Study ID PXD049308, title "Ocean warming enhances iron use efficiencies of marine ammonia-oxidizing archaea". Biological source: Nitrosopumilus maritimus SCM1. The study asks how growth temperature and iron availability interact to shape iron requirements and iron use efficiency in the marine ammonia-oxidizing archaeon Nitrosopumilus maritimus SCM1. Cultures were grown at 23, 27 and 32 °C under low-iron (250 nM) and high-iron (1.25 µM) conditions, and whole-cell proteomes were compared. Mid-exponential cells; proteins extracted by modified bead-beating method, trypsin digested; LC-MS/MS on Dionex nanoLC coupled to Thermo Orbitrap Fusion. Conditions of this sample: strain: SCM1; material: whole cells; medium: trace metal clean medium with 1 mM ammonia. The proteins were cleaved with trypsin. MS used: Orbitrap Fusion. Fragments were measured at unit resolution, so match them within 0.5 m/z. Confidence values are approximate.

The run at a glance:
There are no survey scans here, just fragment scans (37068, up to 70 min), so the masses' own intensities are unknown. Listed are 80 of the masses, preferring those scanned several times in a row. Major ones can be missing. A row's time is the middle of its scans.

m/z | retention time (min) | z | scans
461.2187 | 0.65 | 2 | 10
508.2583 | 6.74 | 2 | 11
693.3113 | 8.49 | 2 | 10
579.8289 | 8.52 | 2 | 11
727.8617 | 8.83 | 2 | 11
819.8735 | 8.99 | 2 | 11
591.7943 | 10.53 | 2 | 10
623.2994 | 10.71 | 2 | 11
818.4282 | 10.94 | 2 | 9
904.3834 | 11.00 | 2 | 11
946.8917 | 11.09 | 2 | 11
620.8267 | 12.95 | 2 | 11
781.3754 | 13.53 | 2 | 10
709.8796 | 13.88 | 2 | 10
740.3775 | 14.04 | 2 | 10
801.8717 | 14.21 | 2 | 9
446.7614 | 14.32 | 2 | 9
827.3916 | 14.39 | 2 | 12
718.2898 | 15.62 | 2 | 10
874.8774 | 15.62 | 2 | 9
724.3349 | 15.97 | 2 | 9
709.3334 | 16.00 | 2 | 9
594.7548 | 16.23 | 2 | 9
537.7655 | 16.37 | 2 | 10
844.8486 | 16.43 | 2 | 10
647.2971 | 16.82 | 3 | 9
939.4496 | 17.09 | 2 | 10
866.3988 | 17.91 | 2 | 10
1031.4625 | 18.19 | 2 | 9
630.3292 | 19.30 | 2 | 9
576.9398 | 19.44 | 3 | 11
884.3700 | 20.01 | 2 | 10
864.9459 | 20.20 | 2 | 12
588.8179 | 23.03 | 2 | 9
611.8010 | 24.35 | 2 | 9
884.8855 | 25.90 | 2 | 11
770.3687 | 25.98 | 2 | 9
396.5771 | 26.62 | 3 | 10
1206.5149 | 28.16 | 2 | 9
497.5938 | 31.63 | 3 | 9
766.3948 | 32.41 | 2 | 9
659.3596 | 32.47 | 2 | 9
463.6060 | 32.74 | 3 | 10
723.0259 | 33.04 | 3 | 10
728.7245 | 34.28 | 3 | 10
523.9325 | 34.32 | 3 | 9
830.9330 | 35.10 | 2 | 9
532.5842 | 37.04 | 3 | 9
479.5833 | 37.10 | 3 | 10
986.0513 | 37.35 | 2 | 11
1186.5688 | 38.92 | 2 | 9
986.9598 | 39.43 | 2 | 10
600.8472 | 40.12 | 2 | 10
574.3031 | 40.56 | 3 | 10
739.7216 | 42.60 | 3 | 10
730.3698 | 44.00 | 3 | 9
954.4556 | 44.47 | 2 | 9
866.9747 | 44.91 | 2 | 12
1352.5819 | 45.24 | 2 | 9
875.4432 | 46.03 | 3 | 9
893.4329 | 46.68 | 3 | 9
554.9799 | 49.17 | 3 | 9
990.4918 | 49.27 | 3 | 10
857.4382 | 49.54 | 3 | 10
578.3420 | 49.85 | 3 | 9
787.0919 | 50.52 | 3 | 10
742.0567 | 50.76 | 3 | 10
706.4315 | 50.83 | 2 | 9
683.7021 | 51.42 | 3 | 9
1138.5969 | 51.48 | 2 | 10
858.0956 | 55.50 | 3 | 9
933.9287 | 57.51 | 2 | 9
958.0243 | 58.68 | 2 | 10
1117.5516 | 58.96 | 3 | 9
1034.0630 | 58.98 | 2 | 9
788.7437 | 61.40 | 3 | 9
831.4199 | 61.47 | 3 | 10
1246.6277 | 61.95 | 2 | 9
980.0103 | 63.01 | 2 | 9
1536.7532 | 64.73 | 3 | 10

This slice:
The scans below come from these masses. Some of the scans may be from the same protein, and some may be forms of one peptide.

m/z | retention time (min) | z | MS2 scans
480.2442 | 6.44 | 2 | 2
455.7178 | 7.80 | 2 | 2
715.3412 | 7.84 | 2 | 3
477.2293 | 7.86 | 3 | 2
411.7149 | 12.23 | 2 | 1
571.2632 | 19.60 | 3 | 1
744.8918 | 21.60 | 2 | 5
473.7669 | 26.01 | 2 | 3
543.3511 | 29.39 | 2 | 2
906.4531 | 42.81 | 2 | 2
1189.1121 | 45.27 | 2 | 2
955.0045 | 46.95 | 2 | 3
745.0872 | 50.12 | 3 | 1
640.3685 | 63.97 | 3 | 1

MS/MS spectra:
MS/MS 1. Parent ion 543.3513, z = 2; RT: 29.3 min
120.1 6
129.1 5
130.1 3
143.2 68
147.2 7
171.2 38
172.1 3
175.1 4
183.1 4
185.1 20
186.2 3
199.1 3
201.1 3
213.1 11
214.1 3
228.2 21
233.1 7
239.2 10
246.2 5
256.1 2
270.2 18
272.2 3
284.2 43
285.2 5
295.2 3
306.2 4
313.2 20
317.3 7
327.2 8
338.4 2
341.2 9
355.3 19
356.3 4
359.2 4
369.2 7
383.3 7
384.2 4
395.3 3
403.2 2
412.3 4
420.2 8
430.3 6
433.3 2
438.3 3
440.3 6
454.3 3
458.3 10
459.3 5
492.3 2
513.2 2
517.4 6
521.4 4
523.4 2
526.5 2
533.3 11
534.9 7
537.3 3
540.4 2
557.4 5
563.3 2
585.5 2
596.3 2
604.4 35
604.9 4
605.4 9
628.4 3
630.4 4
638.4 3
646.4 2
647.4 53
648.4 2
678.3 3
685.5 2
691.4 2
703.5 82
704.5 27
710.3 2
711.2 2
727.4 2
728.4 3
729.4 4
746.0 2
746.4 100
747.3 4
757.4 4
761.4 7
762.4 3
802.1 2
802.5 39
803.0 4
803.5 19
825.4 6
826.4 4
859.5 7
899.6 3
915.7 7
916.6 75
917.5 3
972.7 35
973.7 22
Fragment annotation: {"147.2": "y1 +K", "246.2": "y2 +V", "317.3": "y3 +A", "430.3": "y4 +I", "517.4": "y5 +S", "604.4": "y6 +S", "703.5": "y7 +V", "802.5": "y8 +V", "915.7": "y9 +L", "458.3": "y9++", "972.7": "y10 +G", "171.2": "b2 +IG", "284.2": "b3 +L", "383.3": "b4 +V", "129.1": "y1-H2O", "228.2": "y2-H2O", "412.3": "y4-H2O", "685.5": "y7-H2O", "638.4": "b7-H2O", "143.2": "a2", "355.3": "a4", "704.5": "y7 isotope", "973.7": "y10 isotope"}
Leading candidate: IGLVVSSIAVK
Match probability: 99%
Protein: Proteasome assembly chaperone family protein (Nmar_0647, A9A3B4)

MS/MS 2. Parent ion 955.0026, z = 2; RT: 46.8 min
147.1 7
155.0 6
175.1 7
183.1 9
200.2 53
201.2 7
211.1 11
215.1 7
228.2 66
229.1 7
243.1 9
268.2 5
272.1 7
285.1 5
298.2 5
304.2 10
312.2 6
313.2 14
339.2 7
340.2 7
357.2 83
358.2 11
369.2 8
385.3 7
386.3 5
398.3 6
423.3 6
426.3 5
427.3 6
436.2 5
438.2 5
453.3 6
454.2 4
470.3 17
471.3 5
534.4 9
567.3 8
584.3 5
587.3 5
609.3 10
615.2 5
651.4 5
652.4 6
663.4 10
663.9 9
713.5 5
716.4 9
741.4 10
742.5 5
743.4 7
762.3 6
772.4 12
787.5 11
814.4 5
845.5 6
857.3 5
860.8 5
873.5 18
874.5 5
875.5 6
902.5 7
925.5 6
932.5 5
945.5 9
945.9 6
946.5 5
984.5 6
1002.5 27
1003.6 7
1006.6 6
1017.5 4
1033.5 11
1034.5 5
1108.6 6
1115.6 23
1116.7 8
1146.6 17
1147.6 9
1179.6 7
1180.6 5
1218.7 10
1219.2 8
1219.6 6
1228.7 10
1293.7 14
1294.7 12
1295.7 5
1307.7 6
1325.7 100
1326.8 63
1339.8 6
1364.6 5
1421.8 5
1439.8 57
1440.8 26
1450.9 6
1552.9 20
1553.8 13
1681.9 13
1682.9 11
Fragment annotation: {"147.1": "y1 +K", "423.3": "y3 +YI", "609.3": "y5 +GE", "772.4": "y6 +Y", "873.5": "y7 +T", "1002.5": "y8 +E", "1115.6": "y9 +L", "1228.7": "y10 +L", "1325.7": "y11 +P", "1439.8": "y12 +N", "1552.9": "y13 +I", "1681.9": "y14 +E", "228.2": "b2 +NI", "357.2": "b3 +E", "470.3": "b4 +I", "584.3": "b5 +N", "243.1": "y2-NH3", "534.4": "y4-H2O", "984.5": "y8-H2O", "1307.7": "y11-H2O", "1421.8": "y12-H2O", "211.1": "b2-NH3", "339.2": "b3-H2O", "340.2": "b3-NH3", "453.3": "b4-NH3", "567.3": "b5-NH3", "663.4": "b6-H2O", "1339.8": "b12-H2O", "200.2": "a2", "358.2": "b3 isotope", "471.3": "b4 isotope", "874.5": "y7 isotope", "1003.6": "y8 isotope", "1116.7": "y9 isotope", "1326.8": "y11 isotope", "1440.8": "y12 isotope", "1553.8": "y13 isotope", "1682.9": "y14 isotope"}
Leading candidate: NIEINPLLETYGEYIK
Match probability: 99%
Protein: Polyprenyl synthetase (Nmar_0287, A9A3Z9)

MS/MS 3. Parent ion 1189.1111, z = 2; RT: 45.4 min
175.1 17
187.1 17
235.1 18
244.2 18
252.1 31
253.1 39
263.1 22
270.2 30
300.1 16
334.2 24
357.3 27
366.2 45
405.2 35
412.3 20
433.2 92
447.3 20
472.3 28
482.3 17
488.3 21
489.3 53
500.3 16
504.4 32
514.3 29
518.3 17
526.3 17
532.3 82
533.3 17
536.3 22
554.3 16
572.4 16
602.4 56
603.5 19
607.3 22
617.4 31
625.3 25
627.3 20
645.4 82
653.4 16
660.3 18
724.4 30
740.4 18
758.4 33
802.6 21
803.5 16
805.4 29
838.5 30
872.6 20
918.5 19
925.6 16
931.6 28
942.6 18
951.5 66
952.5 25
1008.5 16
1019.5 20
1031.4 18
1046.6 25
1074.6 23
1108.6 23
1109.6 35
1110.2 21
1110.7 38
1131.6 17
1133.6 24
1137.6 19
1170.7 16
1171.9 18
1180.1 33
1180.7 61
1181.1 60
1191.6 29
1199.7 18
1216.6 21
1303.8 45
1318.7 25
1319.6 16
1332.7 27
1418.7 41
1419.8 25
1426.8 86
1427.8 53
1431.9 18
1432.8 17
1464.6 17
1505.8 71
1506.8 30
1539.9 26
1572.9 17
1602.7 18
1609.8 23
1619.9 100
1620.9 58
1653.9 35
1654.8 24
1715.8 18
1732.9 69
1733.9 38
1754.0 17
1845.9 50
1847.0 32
Fragment annotation: {"489.3": "y4", "602.4": "y5 +I", "802.6": "y7 +SI", "1133.6": "y10 +SDE", "1303.8": "y12 +LG", "1418.7": "y13 +D", "1505.8": "y14 +S", "1619.9": "y15 +N", "1732.9": "y16 +L", "1845.9": "y17 +L", "270.2": "b3 +PTA", "433.2": "b4 +Y", "532.3": "b5 +V", "645.4": "b6 +L", "758.4": "b7 +L", "872.6": "b8 +N", "1074.6": "b10 +SD", "357.3": "y3-H2O", "472.3": "y4-NH3", "1715.8": "y16-NH3", "514.3": "b5-H2O", "627.3": "b6-H2O", "942.6": "b9-NH3", "1170.7": "b11-NH3", "405.2": "a4", "617.4": "a6", "931.6": "y8 or a9", "1046.6": "y9 or a10", "1180.1": "precursor-H2O++", "533.3": "b5 isotope", "603.5": "y5 isotope", "1419.8": "y13 isotope", "1506.8": "y14 isotope", "1620.9": "y15 isotope", "1733.9": "y16 isotope", "1847.0": "y17 isotope"}
Leading candidate: PTAYVLLNSDLGSDESIINEVK
Match probability: 98%
Protein: Transcriptional regulator, AsnC family (Nmar_1762, A9A3V8)

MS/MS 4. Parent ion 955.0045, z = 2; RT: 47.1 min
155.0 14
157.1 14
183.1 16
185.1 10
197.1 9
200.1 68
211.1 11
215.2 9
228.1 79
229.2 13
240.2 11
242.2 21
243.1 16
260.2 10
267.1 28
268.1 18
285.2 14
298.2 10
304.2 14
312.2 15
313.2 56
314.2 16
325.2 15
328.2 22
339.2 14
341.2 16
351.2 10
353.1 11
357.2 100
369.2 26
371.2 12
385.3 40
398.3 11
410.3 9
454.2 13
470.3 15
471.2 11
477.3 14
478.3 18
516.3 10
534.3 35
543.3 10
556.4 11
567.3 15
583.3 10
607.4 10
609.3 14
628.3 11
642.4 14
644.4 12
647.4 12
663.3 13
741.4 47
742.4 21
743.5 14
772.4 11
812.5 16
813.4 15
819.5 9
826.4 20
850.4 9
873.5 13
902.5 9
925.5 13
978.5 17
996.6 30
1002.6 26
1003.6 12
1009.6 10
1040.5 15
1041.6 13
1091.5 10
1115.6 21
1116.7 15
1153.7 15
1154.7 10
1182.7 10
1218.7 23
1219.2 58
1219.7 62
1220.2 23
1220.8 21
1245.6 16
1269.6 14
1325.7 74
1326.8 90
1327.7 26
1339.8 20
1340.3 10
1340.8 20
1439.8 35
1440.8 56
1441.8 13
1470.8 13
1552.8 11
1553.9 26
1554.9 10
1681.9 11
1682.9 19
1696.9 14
Same precursor as scan 2 and at about the same time. The peaks in common include scan 2's y6, y7, y8, y9, y11, y12, y13 and y14.
Fragment annotation: {"260.2": "y2 +IK", "609.3": "y5 +GEY", "772.4": "y6 +Y", "873.5": "y7 +T", "1002.6": "y8 +E", "1115.6": "y9 +L", "1325.7": "y11 +PL", "1439.8": "y12 +N", "1552.8": "y13 +I", "1681.9": "y14 +E", "228.1": "b2 +NI", "357.2": "b3 +E", "470.3": "b4 +I", "242.2": "y2-H2O", "534.3": "y4-H2O", "211.1": "b2-NH3", "339.2": "b3-H2O", "567.3": "b5-NH3", "663.3": "b6-H2O", "1339.8": "b12-H2O", "200.1": "a2", "556.4": "a5", "1003.6": "y8 isotope", "1116.7": "y9 isotope"}
Leading candidate: NIEINPLLETYGEYIK
Match probability: 99%
Protein: Polyprenyl synthetase (Nmar_0287, A9A3Z9)

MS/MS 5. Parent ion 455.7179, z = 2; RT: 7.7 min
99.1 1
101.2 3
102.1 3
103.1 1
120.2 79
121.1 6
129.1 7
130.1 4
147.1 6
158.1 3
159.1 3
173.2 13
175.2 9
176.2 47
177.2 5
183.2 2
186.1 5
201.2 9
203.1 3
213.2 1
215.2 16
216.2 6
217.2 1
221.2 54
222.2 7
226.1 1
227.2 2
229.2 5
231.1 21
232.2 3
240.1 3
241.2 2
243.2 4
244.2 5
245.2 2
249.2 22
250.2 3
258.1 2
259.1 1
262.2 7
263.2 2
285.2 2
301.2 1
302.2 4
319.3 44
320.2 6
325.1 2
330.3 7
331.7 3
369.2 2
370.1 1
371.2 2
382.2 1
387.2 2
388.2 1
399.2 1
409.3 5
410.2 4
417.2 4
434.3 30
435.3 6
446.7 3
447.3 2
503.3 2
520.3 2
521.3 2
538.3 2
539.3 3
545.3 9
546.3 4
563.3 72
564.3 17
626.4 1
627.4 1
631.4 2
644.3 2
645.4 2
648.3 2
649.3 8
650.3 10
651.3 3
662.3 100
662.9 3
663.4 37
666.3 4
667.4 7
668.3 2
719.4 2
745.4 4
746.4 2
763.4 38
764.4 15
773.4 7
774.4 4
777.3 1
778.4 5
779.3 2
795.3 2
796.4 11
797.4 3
Fragment annotation: {"175.2": "y1 +R", "262.2": "y2 +S", "319.3": "y3 +G", "434.3": "y4 +D", "563.3": "y5 +E", "662.3": "y6 +V", "763.4": "y7 +T", "249.2": "b2 +FT", "649.3": "b6", "244.2": "y2-H2O", "302.2": "y3-NH3", "417.2": "y4-NH3", "545.3": "y5-H2O", "645.4": "y6-NH3", "745.4": "y7-H2O", "231.1": "b2-H2O", "330.3": "b3-H2O", "221.2": "a2", "435.3": "y4 isotope", "564.3": "y5 isotope", "764.4": "y7 isotope"}
Leading candidate: FTVEDGSR
Match probability: 99%
Protein: Pyruvate carboxyltransferase (Nmar_1293, A9A1L0)

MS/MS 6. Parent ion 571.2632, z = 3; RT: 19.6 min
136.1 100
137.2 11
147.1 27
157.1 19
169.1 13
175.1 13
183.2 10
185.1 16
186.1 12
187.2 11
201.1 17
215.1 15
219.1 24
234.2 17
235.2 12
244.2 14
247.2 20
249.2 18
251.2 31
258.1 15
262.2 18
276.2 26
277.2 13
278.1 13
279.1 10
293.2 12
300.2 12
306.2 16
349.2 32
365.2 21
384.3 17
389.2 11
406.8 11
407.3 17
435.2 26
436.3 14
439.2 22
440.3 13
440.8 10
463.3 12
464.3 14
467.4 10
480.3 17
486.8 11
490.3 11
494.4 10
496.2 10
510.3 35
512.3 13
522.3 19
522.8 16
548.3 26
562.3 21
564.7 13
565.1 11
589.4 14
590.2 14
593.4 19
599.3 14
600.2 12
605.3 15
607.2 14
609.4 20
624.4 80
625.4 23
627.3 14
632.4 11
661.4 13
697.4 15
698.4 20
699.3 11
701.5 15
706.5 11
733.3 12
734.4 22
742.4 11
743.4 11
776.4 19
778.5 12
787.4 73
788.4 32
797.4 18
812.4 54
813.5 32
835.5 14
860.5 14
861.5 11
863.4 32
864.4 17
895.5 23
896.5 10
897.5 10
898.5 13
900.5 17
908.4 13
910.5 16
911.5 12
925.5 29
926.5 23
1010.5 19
Fragment annotation: {"276.2": "y2 +EK", "439.2": "y3 +Y", "510.3": "y4 +A", "624.4": "y5 +N", "787.4": "y6 +Y", "900.5": "y7 +L", "464.3": "b4", "627.3": "b5 +Y", "698.4": "b6 +A", "812.4": "b7 +N", "406.8": "b7++", "925.5": "b8 +L", "463.3": "b8++", "185.1": "a2", "136.1": "imm Y", "625.4": "y5 isotope", "699.3": "b6 isotope", "788.4": "y6 isotope", "813.5": "b7 isotope"}
Leading candidate: DPNHYANLYNAYEK
Match probability: 99%
Protein: Pyruvate carboxyltransferase (Nmar_1293, A9A1L0)

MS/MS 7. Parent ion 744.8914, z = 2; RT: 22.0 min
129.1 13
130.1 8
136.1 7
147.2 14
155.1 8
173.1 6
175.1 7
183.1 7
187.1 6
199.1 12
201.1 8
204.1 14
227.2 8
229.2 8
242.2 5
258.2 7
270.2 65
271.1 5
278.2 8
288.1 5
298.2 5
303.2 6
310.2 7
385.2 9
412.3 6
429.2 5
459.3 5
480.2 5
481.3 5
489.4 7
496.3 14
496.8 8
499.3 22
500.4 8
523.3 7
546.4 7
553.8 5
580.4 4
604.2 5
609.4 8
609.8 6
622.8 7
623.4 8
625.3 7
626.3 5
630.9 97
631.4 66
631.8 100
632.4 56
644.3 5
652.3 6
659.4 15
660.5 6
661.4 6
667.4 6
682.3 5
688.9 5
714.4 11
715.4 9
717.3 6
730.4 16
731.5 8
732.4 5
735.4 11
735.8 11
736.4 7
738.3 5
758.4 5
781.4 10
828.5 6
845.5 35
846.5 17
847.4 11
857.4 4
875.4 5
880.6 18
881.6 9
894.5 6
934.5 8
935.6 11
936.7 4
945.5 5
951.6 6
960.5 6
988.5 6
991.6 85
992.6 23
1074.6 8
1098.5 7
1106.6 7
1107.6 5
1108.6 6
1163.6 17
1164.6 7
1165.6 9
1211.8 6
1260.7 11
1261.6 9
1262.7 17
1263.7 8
Fragment annotation: {"147.2": "y1 +K", "459.3": "y4 +ALQ", "546.4": "y5 +S", "659.4": "y6 +I", "934.5": "y8 +C[Carbamidomethyl]D", "1108.6": "y10 +SS", "1165.6": "y11 +G", "1262.7": "y12 +P", "631.8": "y12++", "227.2": "b2 +LI", "129.1": "y1-H2O", "258.2": "y2-NH3", "199.1": "a2", "735.8": "precursor-H2O++", "660.5": "y6 isotope", "1263.7": "y12 isotope"}
Leading candidate: LIPGSSC[Carbamidomethyl]DISALQK
Match probability: 99%
Protein: Proteasome assembly chaperone family protein (Nmar_0647, A9A3B4)

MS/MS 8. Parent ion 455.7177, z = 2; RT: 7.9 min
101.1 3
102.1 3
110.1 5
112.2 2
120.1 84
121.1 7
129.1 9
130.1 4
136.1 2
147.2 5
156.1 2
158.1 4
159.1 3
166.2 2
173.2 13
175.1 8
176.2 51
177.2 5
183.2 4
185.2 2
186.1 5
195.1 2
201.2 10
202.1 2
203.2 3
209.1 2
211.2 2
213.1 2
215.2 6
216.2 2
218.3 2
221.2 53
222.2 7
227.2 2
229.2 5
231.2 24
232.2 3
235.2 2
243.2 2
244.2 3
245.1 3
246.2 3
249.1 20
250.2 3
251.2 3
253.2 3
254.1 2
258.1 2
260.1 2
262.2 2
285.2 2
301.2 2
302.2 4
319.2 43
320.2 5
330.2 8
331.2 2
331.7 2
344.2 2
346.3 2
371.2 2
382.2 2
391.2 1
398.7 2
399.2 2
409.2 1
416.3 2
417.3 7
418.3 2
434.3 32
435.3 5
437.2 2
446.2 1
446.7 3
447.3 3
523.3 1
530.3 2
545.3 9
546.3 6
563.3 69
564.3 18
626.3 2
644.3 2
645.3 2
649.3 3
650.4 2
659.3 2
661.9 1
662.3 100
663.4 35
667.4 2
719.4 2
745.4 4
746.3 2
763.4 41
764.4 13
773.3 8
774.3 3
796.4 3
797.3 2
Same precursor as scan 5 and at about the same time. Recurring here: that scan's b6, y1, y2, y3, y4, y5, y6 and y7.
Fragment annotation: {"175.1": "y1 +R", "262.2": "y2 +S", "319.2": "y3 +G", "434.3": "y4 +D", "563.3": "y5 +E", "662.3": "y6 +V", "763.4": "y7 +T", "249.1": "b2 +FT", "649.3": "b6", "158.1": "y1-NH3", "244.2": "y2-H2O", "302.2": "y3-NH3", "545.3": "y5-H2O", "644.3": "y6-H2O", "645.3": "y6-NH3", "745.4": "y7-H2O", "231.2": "b2-H2O", "330.2": "b3-H2O", "221.2": "a2", "435.3": "y4 isotope", "564.3": "y5 isotope", "663.4": "y6 isotope", "764.4": "y7 isotope"}
Leading candidate: FTVEDGSR
Match probability: 99%
Protein: Pyruvate carboxyltransferase (Nmar_1293, A9A1L0)

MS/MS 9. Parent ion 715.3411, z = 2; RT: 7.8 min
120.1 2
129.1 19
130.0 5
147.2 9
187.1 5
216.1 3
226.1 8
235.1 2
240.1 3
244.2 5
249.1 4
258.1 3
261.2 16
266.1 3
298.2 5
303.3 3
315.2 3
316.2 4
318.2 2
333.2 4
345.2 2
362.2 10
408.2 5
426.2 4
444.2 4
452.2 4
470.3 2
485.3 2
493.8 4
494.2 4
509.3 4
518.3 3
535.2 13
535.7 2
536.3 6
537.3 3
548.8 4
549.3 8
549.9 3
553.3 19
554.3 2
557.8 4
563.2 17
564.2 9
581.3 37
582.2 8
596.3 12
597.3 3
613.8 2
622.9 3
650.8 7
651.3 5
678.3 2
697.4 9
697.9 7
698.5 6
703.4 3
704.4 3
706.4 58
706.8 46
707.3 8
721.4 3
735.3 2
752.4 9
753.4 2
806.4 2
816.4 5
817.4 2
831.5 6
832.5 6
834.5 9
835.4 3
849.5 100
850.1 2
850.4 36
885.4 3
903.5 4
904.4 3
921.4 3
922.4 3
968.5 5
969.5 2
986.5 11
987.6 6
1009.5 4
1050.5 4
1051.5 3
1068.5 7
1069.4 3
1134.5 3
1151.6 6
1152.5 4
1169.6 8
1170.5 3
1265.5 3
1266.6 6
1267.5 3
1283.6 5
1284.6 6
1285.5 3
Fragment annotation: {"147.2": "y1 +K", "261.2": "y2 +N", "362.2": "y3 +T", "509.3": "y4 +F", "596.3": "y5 +S", "752.4": "y7 +GV", "849.5": "y8 +P", "986.5": "y9 +H", "187.1": "b2 +EG", "316.2": "b3 +E", "444.2": "b4 +Q", "581.3": "b5 +H", "678.3": "b6 +P", "735.3": "b7 +G", "834.5": "b8 +V", "921.4": "b9 +S", "1068.5": "b10 +F", "535.2": "b10++", "1169.6": "b11 +T", "1283.6": "b12 +N", "129.1": "y1-H2O", "244.2": "y2-NH3", "345.2": "y3-NH3", "831.5": "y8-H2O", "832.5": "y8-NH3", "968.5": "y9-H2O", "298.2": "b3-H2O", "426.2": "b4-H2O", "563.2": "b5-H2O", "816.4": "b8-H2O", "903.5": "b9-H2O", "1050.5": "b10-H2O", "1151.6": "b11-H2O", "1265.5": "b12-H2O", "1266.6": "b12-NH3", "553.3": "a5", "806.4": "a8", "706.4": "precursor-H2O++", "120.1": "imm F", "582.2": "b5 isotope", "597.3": "y5 isotope", "753.4": "y7 isotope", "835.4": "b8 isotope", "987.6": "y9 isotope", "1069.4": "b10 isotope", "1170.5": "b11 isotope", "1267.5": "b12-NH3 isotope"}
Leading candidate: EGEQHPGVSFTNK
Match probability: 99%
Protein: Pyruvate carboxyltransferase (Nmar_1293, A9A1L0)

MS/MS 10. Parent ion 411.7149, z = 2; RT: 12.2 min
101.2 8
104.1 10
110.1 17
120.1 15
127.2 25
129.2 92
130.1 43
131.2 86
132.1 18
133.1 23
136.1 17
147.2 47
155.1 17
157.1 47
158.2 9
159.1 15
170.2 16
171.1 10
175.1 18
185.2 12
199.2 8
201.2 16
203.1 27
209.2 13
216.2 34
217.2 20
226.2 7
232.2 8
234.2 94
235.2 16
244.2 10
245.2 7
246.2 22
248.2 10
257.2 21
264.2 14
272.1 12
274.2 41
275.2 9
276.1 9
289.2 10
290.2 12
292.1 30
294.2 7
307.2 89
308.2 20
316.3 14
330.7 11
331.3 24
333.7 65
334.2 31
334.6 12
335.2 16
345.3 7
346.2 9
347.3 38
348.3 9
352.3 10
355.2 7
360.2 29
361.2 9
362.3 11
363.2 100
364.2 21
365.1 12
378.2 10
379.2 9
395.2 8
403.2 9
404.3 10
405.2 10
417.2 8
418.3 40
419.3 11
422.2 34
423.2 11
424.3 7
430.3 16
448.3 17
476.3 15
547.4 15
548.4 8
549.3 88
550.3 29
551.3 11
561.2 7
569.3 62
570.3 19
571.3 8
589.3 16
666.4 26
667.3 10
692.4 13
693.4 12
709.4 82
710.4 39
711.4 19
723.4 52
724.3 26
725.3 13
Fragment annotation: {"147.2": "y1 +K", "234.2": "y2 +S", "347.3": "y3 +I", "418.3": "y4 +A", "549.3": "y5 +M", "709.4": "y6 +C[Carbamidomethyl]", "355.2": "y6++", "274.2": "b2 +LC[Carbamidomethyl]", "405.2": "b3 +M", "476.3": "b4 +A", "589.3": "b5 +I", "129.2": "y1-H2O", "692.4": "y6-NH3", "246.2": "a2", "561.2": "a5", "104.1": "imm M", "419.3": "y4 isotope", "550.3": "y5 isotope", "710.4": "y6 isotope"}
Leading candidate: LC[Carbamidomethyl]MAISK
Match probability: 99%
Protein: Proteasome assembly chaperone family protein (Nmar_0647, A9A3B4)

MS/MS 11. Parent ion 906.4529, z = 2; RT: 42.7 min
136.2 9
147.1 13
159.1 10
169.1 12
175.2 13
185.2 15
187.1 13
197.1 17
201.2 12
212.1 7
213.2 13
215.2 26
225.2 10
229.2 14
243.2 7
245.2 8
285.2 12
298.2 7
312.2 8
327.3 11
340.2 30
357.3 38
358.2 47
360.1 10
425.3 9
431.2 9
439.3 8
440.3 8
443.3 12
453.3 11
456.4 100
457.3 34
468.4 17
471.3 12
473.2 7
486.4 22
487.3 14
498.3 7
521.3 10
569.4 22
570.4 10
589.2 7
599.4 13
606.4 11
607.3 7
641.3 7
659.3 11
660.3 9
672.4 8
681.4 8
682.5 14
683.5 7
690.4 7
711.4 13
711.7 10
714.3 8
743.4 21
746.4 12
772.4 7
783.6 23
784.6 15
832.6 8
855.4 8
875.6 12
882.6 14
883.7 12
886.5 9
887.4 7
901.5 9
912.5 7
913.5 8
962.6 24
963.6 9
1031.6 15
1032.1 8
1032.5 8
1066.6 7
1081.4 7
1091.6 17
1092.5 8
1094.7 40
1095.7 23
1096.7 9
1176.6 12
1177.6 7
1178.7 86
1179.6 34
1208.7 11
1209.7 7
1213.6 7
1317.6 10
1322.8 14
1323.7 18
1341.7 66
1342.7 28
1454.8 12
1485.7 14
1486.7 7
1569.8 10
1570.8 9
Fragment annotation: {"147.1": "y1 +K", "357.3": "y3 +PL", "486.4": "y4 +E", "599.4": "y5 +I", "746.4": "y6 +F", "875.6": "y7 +E", "962.6": "y8 +S", "1091.6": "y9 +E", "1178.7": "y10 +S", "1341.7": "y11 +Y", "1454.8": "y12 +L", "1569.8": "y13 +D", "243.2": "b2 +EL", "358.2": "b3 +D", "471.3": "b4 +L", "1066.6": "b9", "1213.6": "b10 +F", "468.4": "y4-H2O", "1323.7": "y11-H2O", "225.2": "b2-H2O", "340.2": "b3-H2O", "453.3": "b4-H2O", "215.2": "a2", "443.3": "a4", "606.4": "a5", "136.2": "imm Y", "963.6": "y8 isotope", "1092.5": "y9 isotope", "1179.6": "y10 isotope", "1342.7": "y11 isotope", "1570.8": "y13 isotope"}
Leading candidate: ELDLYSESEFIEPLK
Match probability: 99%
Protein: Polyprenyl synthetase (Nmar_0287, A9A3Z9)

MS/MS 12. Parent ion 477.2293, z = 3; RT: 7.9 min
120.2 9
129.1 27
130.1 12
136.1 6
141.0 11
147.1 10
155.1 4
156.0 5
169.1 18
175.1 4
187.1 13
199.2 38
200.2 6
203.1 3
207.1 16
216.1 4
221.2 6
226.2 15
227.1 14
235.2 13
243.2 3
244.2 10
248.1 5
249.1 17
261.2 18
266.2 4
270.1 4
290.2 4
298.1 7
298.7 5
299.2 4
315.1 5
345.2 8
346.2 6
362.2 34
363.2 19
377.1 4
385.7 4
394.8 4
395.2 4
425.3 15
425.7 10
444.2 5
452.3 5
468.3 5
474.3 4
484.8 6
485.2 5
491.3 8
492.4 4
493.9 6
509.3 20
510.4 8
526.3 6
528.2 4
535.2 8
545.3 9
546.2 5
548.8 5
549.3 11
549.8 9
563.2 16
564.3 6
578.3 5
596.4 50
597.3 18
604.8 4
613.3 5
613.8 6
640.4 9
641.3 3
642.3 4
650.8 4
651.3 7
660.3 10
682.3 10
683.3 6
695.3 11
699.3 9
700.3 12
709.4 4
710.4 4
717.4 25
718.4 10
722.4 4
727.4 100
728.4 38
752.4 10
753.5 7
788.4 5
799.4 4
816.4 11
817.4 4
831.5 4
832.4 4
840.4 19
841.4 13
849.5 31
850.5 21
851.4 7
The same neutral mass as scan 9, at another charge and at about the same time. The peaks in common include scan 9's b4, y1, y2, y3, y4, y5, y7 and y8.
Fragment annotation: {"147.1": "y1 +K", "261.2": "y2 +N", "362.2": "y3 +T", "509.3": "y4 +F", "596.4": "y5 +S", "695.3": "y6 +V", "752.4": "y7 +G", "849.5": "y8 +P", "425.3": "y8++", "493.9": "y9++ +H", "650.8": "y12++ +GEQ", "187.1": "b2 +EG", "444.2": "b4 +EQ", "129.1": "y1-H2O", "243.2": "y2-H2O", "244.2": "y2-NH3", "491.3": "y4-H2O", "578.3": "y5-H2O", "169.1": "b2-H2O", "298.1": "b3-H2O", "563.2": "b5-H2O", "660.3": "b6-H2O", "717.4": "b7-H2O", "816.4": "b8-H2O", "120.2": "imm F", "510.4": "y4 isotope", "597.3": "y5 isotope", "718.4": "b7-H2O isotope", "850.5": "y8 isotope"}
Leading candidate: EGEQHPGVSFTNK
Match probability: 99%
Protein: Pyruvate carboxyltransferase (Nmar_1293, A9A1L0)

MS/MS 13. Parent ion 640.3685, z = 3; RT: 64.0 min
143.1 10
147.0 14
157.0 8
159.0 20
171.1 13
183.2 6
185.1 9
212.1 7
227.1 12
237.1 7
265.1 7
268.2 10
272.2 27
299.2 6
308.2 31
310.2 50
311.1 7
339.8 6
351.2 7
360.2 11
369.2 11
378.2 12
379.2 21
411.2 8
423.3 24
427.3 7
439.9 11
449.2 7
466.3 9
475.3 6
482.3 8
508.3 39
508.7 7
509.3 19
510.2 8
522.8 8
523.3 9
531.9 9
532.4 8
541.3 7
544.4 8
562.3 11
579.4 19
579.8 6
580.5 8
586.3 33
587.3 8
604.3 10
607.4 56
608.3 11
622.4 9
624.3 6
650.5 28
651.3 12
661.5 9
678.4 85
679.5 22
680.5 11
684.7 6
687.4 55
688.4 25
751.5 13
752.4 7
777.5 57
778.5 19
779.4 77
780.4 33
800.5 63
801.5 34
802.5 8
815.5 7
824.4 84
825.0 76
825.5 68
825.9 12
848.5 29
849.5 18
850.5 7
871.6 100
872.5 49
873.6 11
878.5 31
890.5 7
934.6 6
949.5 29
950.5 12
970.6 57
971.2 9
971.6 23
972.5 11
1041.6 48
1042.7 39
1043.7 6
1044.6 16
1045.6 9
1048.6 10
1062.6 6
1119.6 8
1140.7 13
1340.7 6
Fragment annotation: {"147.0": "y1 +K", "310.2": "y2 +Y", "423.3": "y3 +L", "212.1": "y3++", "586.3": "y4 +Y", "687.4": "y5 +T", "800.5": "y6 +L", "871.6": "y7 +A", "970.6": "y8 +V", "1041.6": "y9 +A", "1140.7": "y10 +V", "1340.7": "y12 +AE", "824.4": "y15++ +PPL", "159.0": "b2 +TG", "272.2": "b3 +I", "369.2": "b4 +P", "466.3": "b5 +P", "579.4": "b6 +L", "650.5": "b7 +A", "779.4": "b8 +E", "878.5": "b9 +V", "439.9": "b9++", "949.5": "b10 +A", "475.3": "b10++", "1048.6": "b11 +V", "1119.6": "b12 +A", "815.5": "y15-H2O++", "351.2": "b4-H2O", "622.4": "a7", "751.5": "a8", "587.3": "y4 isotope", "651.3": "b7 isotope", "688.4": "y5 isotope", "780.4": "b8 isotope", "801.5": "y6 isotope", "872.5": "y7 isotope", "950.5": "b10 isotope", "1042.7": "y9 isotope"}
Leading candidate: TGIPPLAEVAVALTYLYK
Match probability: 99%
Protein: Pyruvate carboxyltransferase (Nmar_1293, A9A1L0)

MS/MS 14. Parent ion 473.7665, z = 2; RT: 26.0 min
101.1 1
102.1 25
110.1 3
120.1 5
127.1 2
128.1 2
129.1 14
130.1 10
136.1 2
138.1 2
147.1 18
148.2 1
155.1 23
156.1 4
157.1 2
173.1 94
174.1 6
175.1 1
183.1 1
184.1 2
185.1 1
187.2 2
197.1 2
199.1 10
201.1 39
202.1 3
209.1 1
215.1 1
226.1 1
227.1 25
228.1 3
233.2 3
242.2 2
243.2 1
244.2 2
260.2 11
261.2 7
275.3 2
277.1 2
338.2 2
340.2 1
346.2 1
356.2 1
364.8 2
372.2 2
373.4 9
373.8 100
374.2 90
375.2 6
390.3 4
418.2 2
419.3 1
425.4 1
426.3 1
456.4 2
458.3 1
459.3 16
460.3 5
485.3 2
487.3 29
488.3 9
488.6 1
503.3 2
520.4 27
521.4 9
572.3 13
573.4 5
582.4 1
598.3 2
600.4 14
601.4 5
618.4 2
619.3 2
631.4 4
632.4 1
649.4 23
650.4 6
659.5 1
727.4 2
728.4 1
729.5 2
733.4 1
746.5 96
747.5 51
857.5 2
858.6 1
Fragment annotation: {"147.1": "y1 +K", "260.2": "y2 +L", "373.4": "y3 +L", "520.4": "y4 +F", "649.4": "y5 +E", "746.5": "y6 +P", "373.8": "y6++", "201.1": "b2 +AE", "129.1": "y1-H2O", "631.4": "y5-H2O", "173.1": "a2", "120.1": "imm F", "521.4": "y4 isotope", "650.4": "y5 isotope", "747.5": "y6 isotope"}
Leading candidate: AEPEFLLK
Match probability: 99%
Protein: Pyruvate carboxyltransferase (Nmar_1293, A9A1L0)

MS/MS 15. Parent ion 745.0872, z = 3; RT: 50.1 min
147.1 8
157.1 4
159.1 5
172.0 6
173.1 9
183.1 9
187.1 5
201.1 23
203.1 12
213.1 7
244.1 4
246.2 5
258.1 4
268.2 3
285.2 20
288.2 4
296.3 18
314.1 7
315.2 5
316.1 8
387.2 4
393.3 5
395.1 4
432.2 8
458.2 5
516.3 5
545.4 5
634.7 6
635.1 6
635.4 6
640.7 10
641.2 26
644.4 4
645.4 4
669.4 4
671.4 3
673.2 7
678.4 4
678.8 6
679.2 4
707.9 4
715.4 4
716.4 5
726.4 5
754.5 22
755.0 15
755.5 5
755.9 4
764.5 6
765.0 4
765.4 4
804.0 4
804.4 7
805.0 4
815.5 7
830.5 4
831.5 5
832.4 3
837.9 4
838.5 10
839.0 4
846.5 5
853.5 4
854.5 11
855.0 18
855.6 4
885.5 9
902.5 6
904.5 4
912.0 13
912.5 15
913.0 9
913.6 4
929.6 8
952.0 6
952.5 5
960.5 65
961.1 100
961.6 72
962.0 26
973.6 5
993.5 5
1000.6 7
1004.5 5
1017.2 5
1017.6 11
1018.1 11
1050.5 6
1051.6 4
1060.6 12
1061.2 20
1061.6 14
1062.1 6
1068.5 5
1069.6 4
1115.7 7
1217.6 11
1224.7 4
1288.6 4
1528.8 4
Fragment annotation: {"147.1": "y1 +K", "246.2": "y2 +V", "1068.5": "y9", "1224.7": "y10 +R", "669.4": "y11++ +L", "754.5": "y13++ +GI", "804.0": "y14++ +V", "854.5": "y15++ +T", "960.5": "y17++ +PD", "640.7": "y17+++", "1017.2": "y18++ +L", "1060.6": "y19++ +S", "201.1": "b2 +IS", "314.1": "b3 +L", "726.4": "b7", "1050.5": "y9-H2O", "183.1": "b2-H2O", "296.3": "b3-H2O", "173.1": "a2", "912.0": "y16++ or b17-H2O++", "1051.6": "y9-H2O isotope", "1069.6": "y9 isotope"}
Leading candidate: ISLPDTVGILRPIGMYNFVK
Match probability: 99%
Protein: Pyruvate carboxyltransferase (Nmar_1293, A9A1L0)

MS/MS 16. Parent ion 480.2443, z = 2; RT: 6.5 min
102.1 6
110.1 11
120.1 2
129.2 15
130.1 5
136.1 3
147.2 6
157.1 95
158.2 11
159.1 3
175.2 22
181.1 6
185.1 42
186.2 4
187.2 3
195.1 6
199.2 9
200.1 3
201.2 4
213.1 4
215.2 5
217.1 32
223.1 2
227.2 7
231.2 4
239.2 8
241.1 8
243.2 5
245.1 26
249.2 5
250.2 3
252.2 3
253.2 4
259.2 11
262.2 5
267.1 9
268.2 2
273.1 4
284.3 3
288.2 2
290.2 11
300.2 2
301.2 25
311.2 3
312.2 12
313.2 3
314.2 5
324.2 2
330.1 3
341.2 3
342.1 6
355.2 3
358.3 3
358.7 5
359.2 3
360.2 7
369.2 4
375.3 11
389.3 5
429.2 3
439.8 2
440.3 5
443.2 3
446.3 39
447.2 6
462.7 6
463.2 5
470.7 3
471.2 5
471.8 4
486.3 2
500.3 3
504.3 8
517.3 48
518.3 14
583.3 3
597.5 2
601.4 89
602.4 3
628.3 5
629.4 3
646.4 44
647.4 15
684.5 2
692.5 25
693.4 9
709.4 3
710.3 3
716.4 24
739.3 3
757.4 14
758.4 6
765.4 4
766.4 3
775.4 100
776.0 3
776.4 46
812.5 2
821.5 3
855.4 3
Fragment annotation: {"175.2": "y1 +R", "290.2": "y2 +D", "389.3": "y3 +V", "446.3": "y4 +G", "517.3": "y5 +A", "259.2": "y5++", "646.4": "y6 +E", "775.4": "y7 +E", "185.1": "b2 +AI", "314.2": "b3 +E", "443.2": "b4 +E", "273.1": "y2-NH3", "429.2": "y4-NH3", "500.3": "y5-NH3", "628.3": "y6-H2O", "157.1": "a2", "757.4": "y7-H2O or a8", "447.2": "y4 isotope", "518.3": "y5 isotope", "647.4": "y6 isotope"}
Leading candidate: AIEEAGVDR
Match probability: 99%
Protein: Pyruvate carboxyltransferase (Nmar_1293, A9A1L0)

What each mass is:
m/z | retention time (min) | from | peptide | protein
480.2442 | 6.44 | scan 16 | AIEEAGVDR | Pyruvate carboxyltransferase (A9A1L0)
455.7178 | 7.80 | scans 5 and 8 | FTVEDGSR | Pyruvate carboxyltransferase (A9A1L0)
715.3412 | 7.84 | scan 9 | EGEQHPGVSFTNK | Pyruvate carboxyltransferase (A9A1L0)
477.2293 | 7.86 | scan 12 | EGEQHPGVSFTNK | Pyruvate carboxyltransferase (A9A1L0)
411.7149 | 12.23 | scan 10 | LC[Carbamidomethyl]MAISK | Proteasome assembly chaperone family protein (A9A3B4)
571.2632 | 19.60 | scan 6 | DPNHYANLYNAYEK | Pyruvate carboxyltransferase (A9A1L0)
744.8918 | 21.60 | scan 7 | LIPGSSC[Carbamidomethyl]DISALQK | Proteasome assembly chaperone family protein (A9A3B4)
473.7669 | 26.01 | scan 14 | AEPEFLLK | Pyruvate carboxyltransferase (A9A1L0)
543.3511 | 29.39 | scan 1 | IGLVVSSIAVK | Proteasome assembly chaperone family protein (A9A3B4)
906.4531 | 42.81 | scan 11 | ELDLYSESEFIEPLK | Polyprenyl synthetase (A9A3Z9)
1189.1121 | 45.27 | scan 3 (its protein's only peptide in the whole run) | PTAYVLLNSDLGSDESIINEVK | Transcriptional regulator, AsnC family (A9A3V8) (rests on one peptide)
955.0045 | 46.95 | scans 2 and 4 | NIEINPLLETYGEYIK | Polyprenyl synthetase (A9A3Z9)
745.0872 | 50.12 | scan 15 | ISLPDTVGILRPIGMYNFVK | Pyruvate carboxyltransferase (A9A1L0)
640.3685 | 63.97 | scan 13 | TGIPPLAEVAVALTYLYK | Pyruvate carboxyltransferase (A9A1L0)

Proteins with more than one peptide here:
- Scans 1, 7 and 10: 3 peptides of Proteasome assembly chaperone family protein (Nmar_0647, A9A3B4). These scans cover residues 110-120 and 192-212 of its 237 residues.
- Scans 2, 4 and 11: 2 peptides of Polyprenyl synthetase (Nmar_0287, A9A3Z9). These scans cover residues 5-20 and 29-43 of its 283 residues.
- Scans 5, 6, 8, 9, 12, 13, 14, 15 and 16: 7 peptides of Pyruvate carboxyltransferase (Nmar_1293, A9A1L0). These scans cover residues 9-22, 36-48, 155-170, 174-202 and 249-266 of its 393 residues.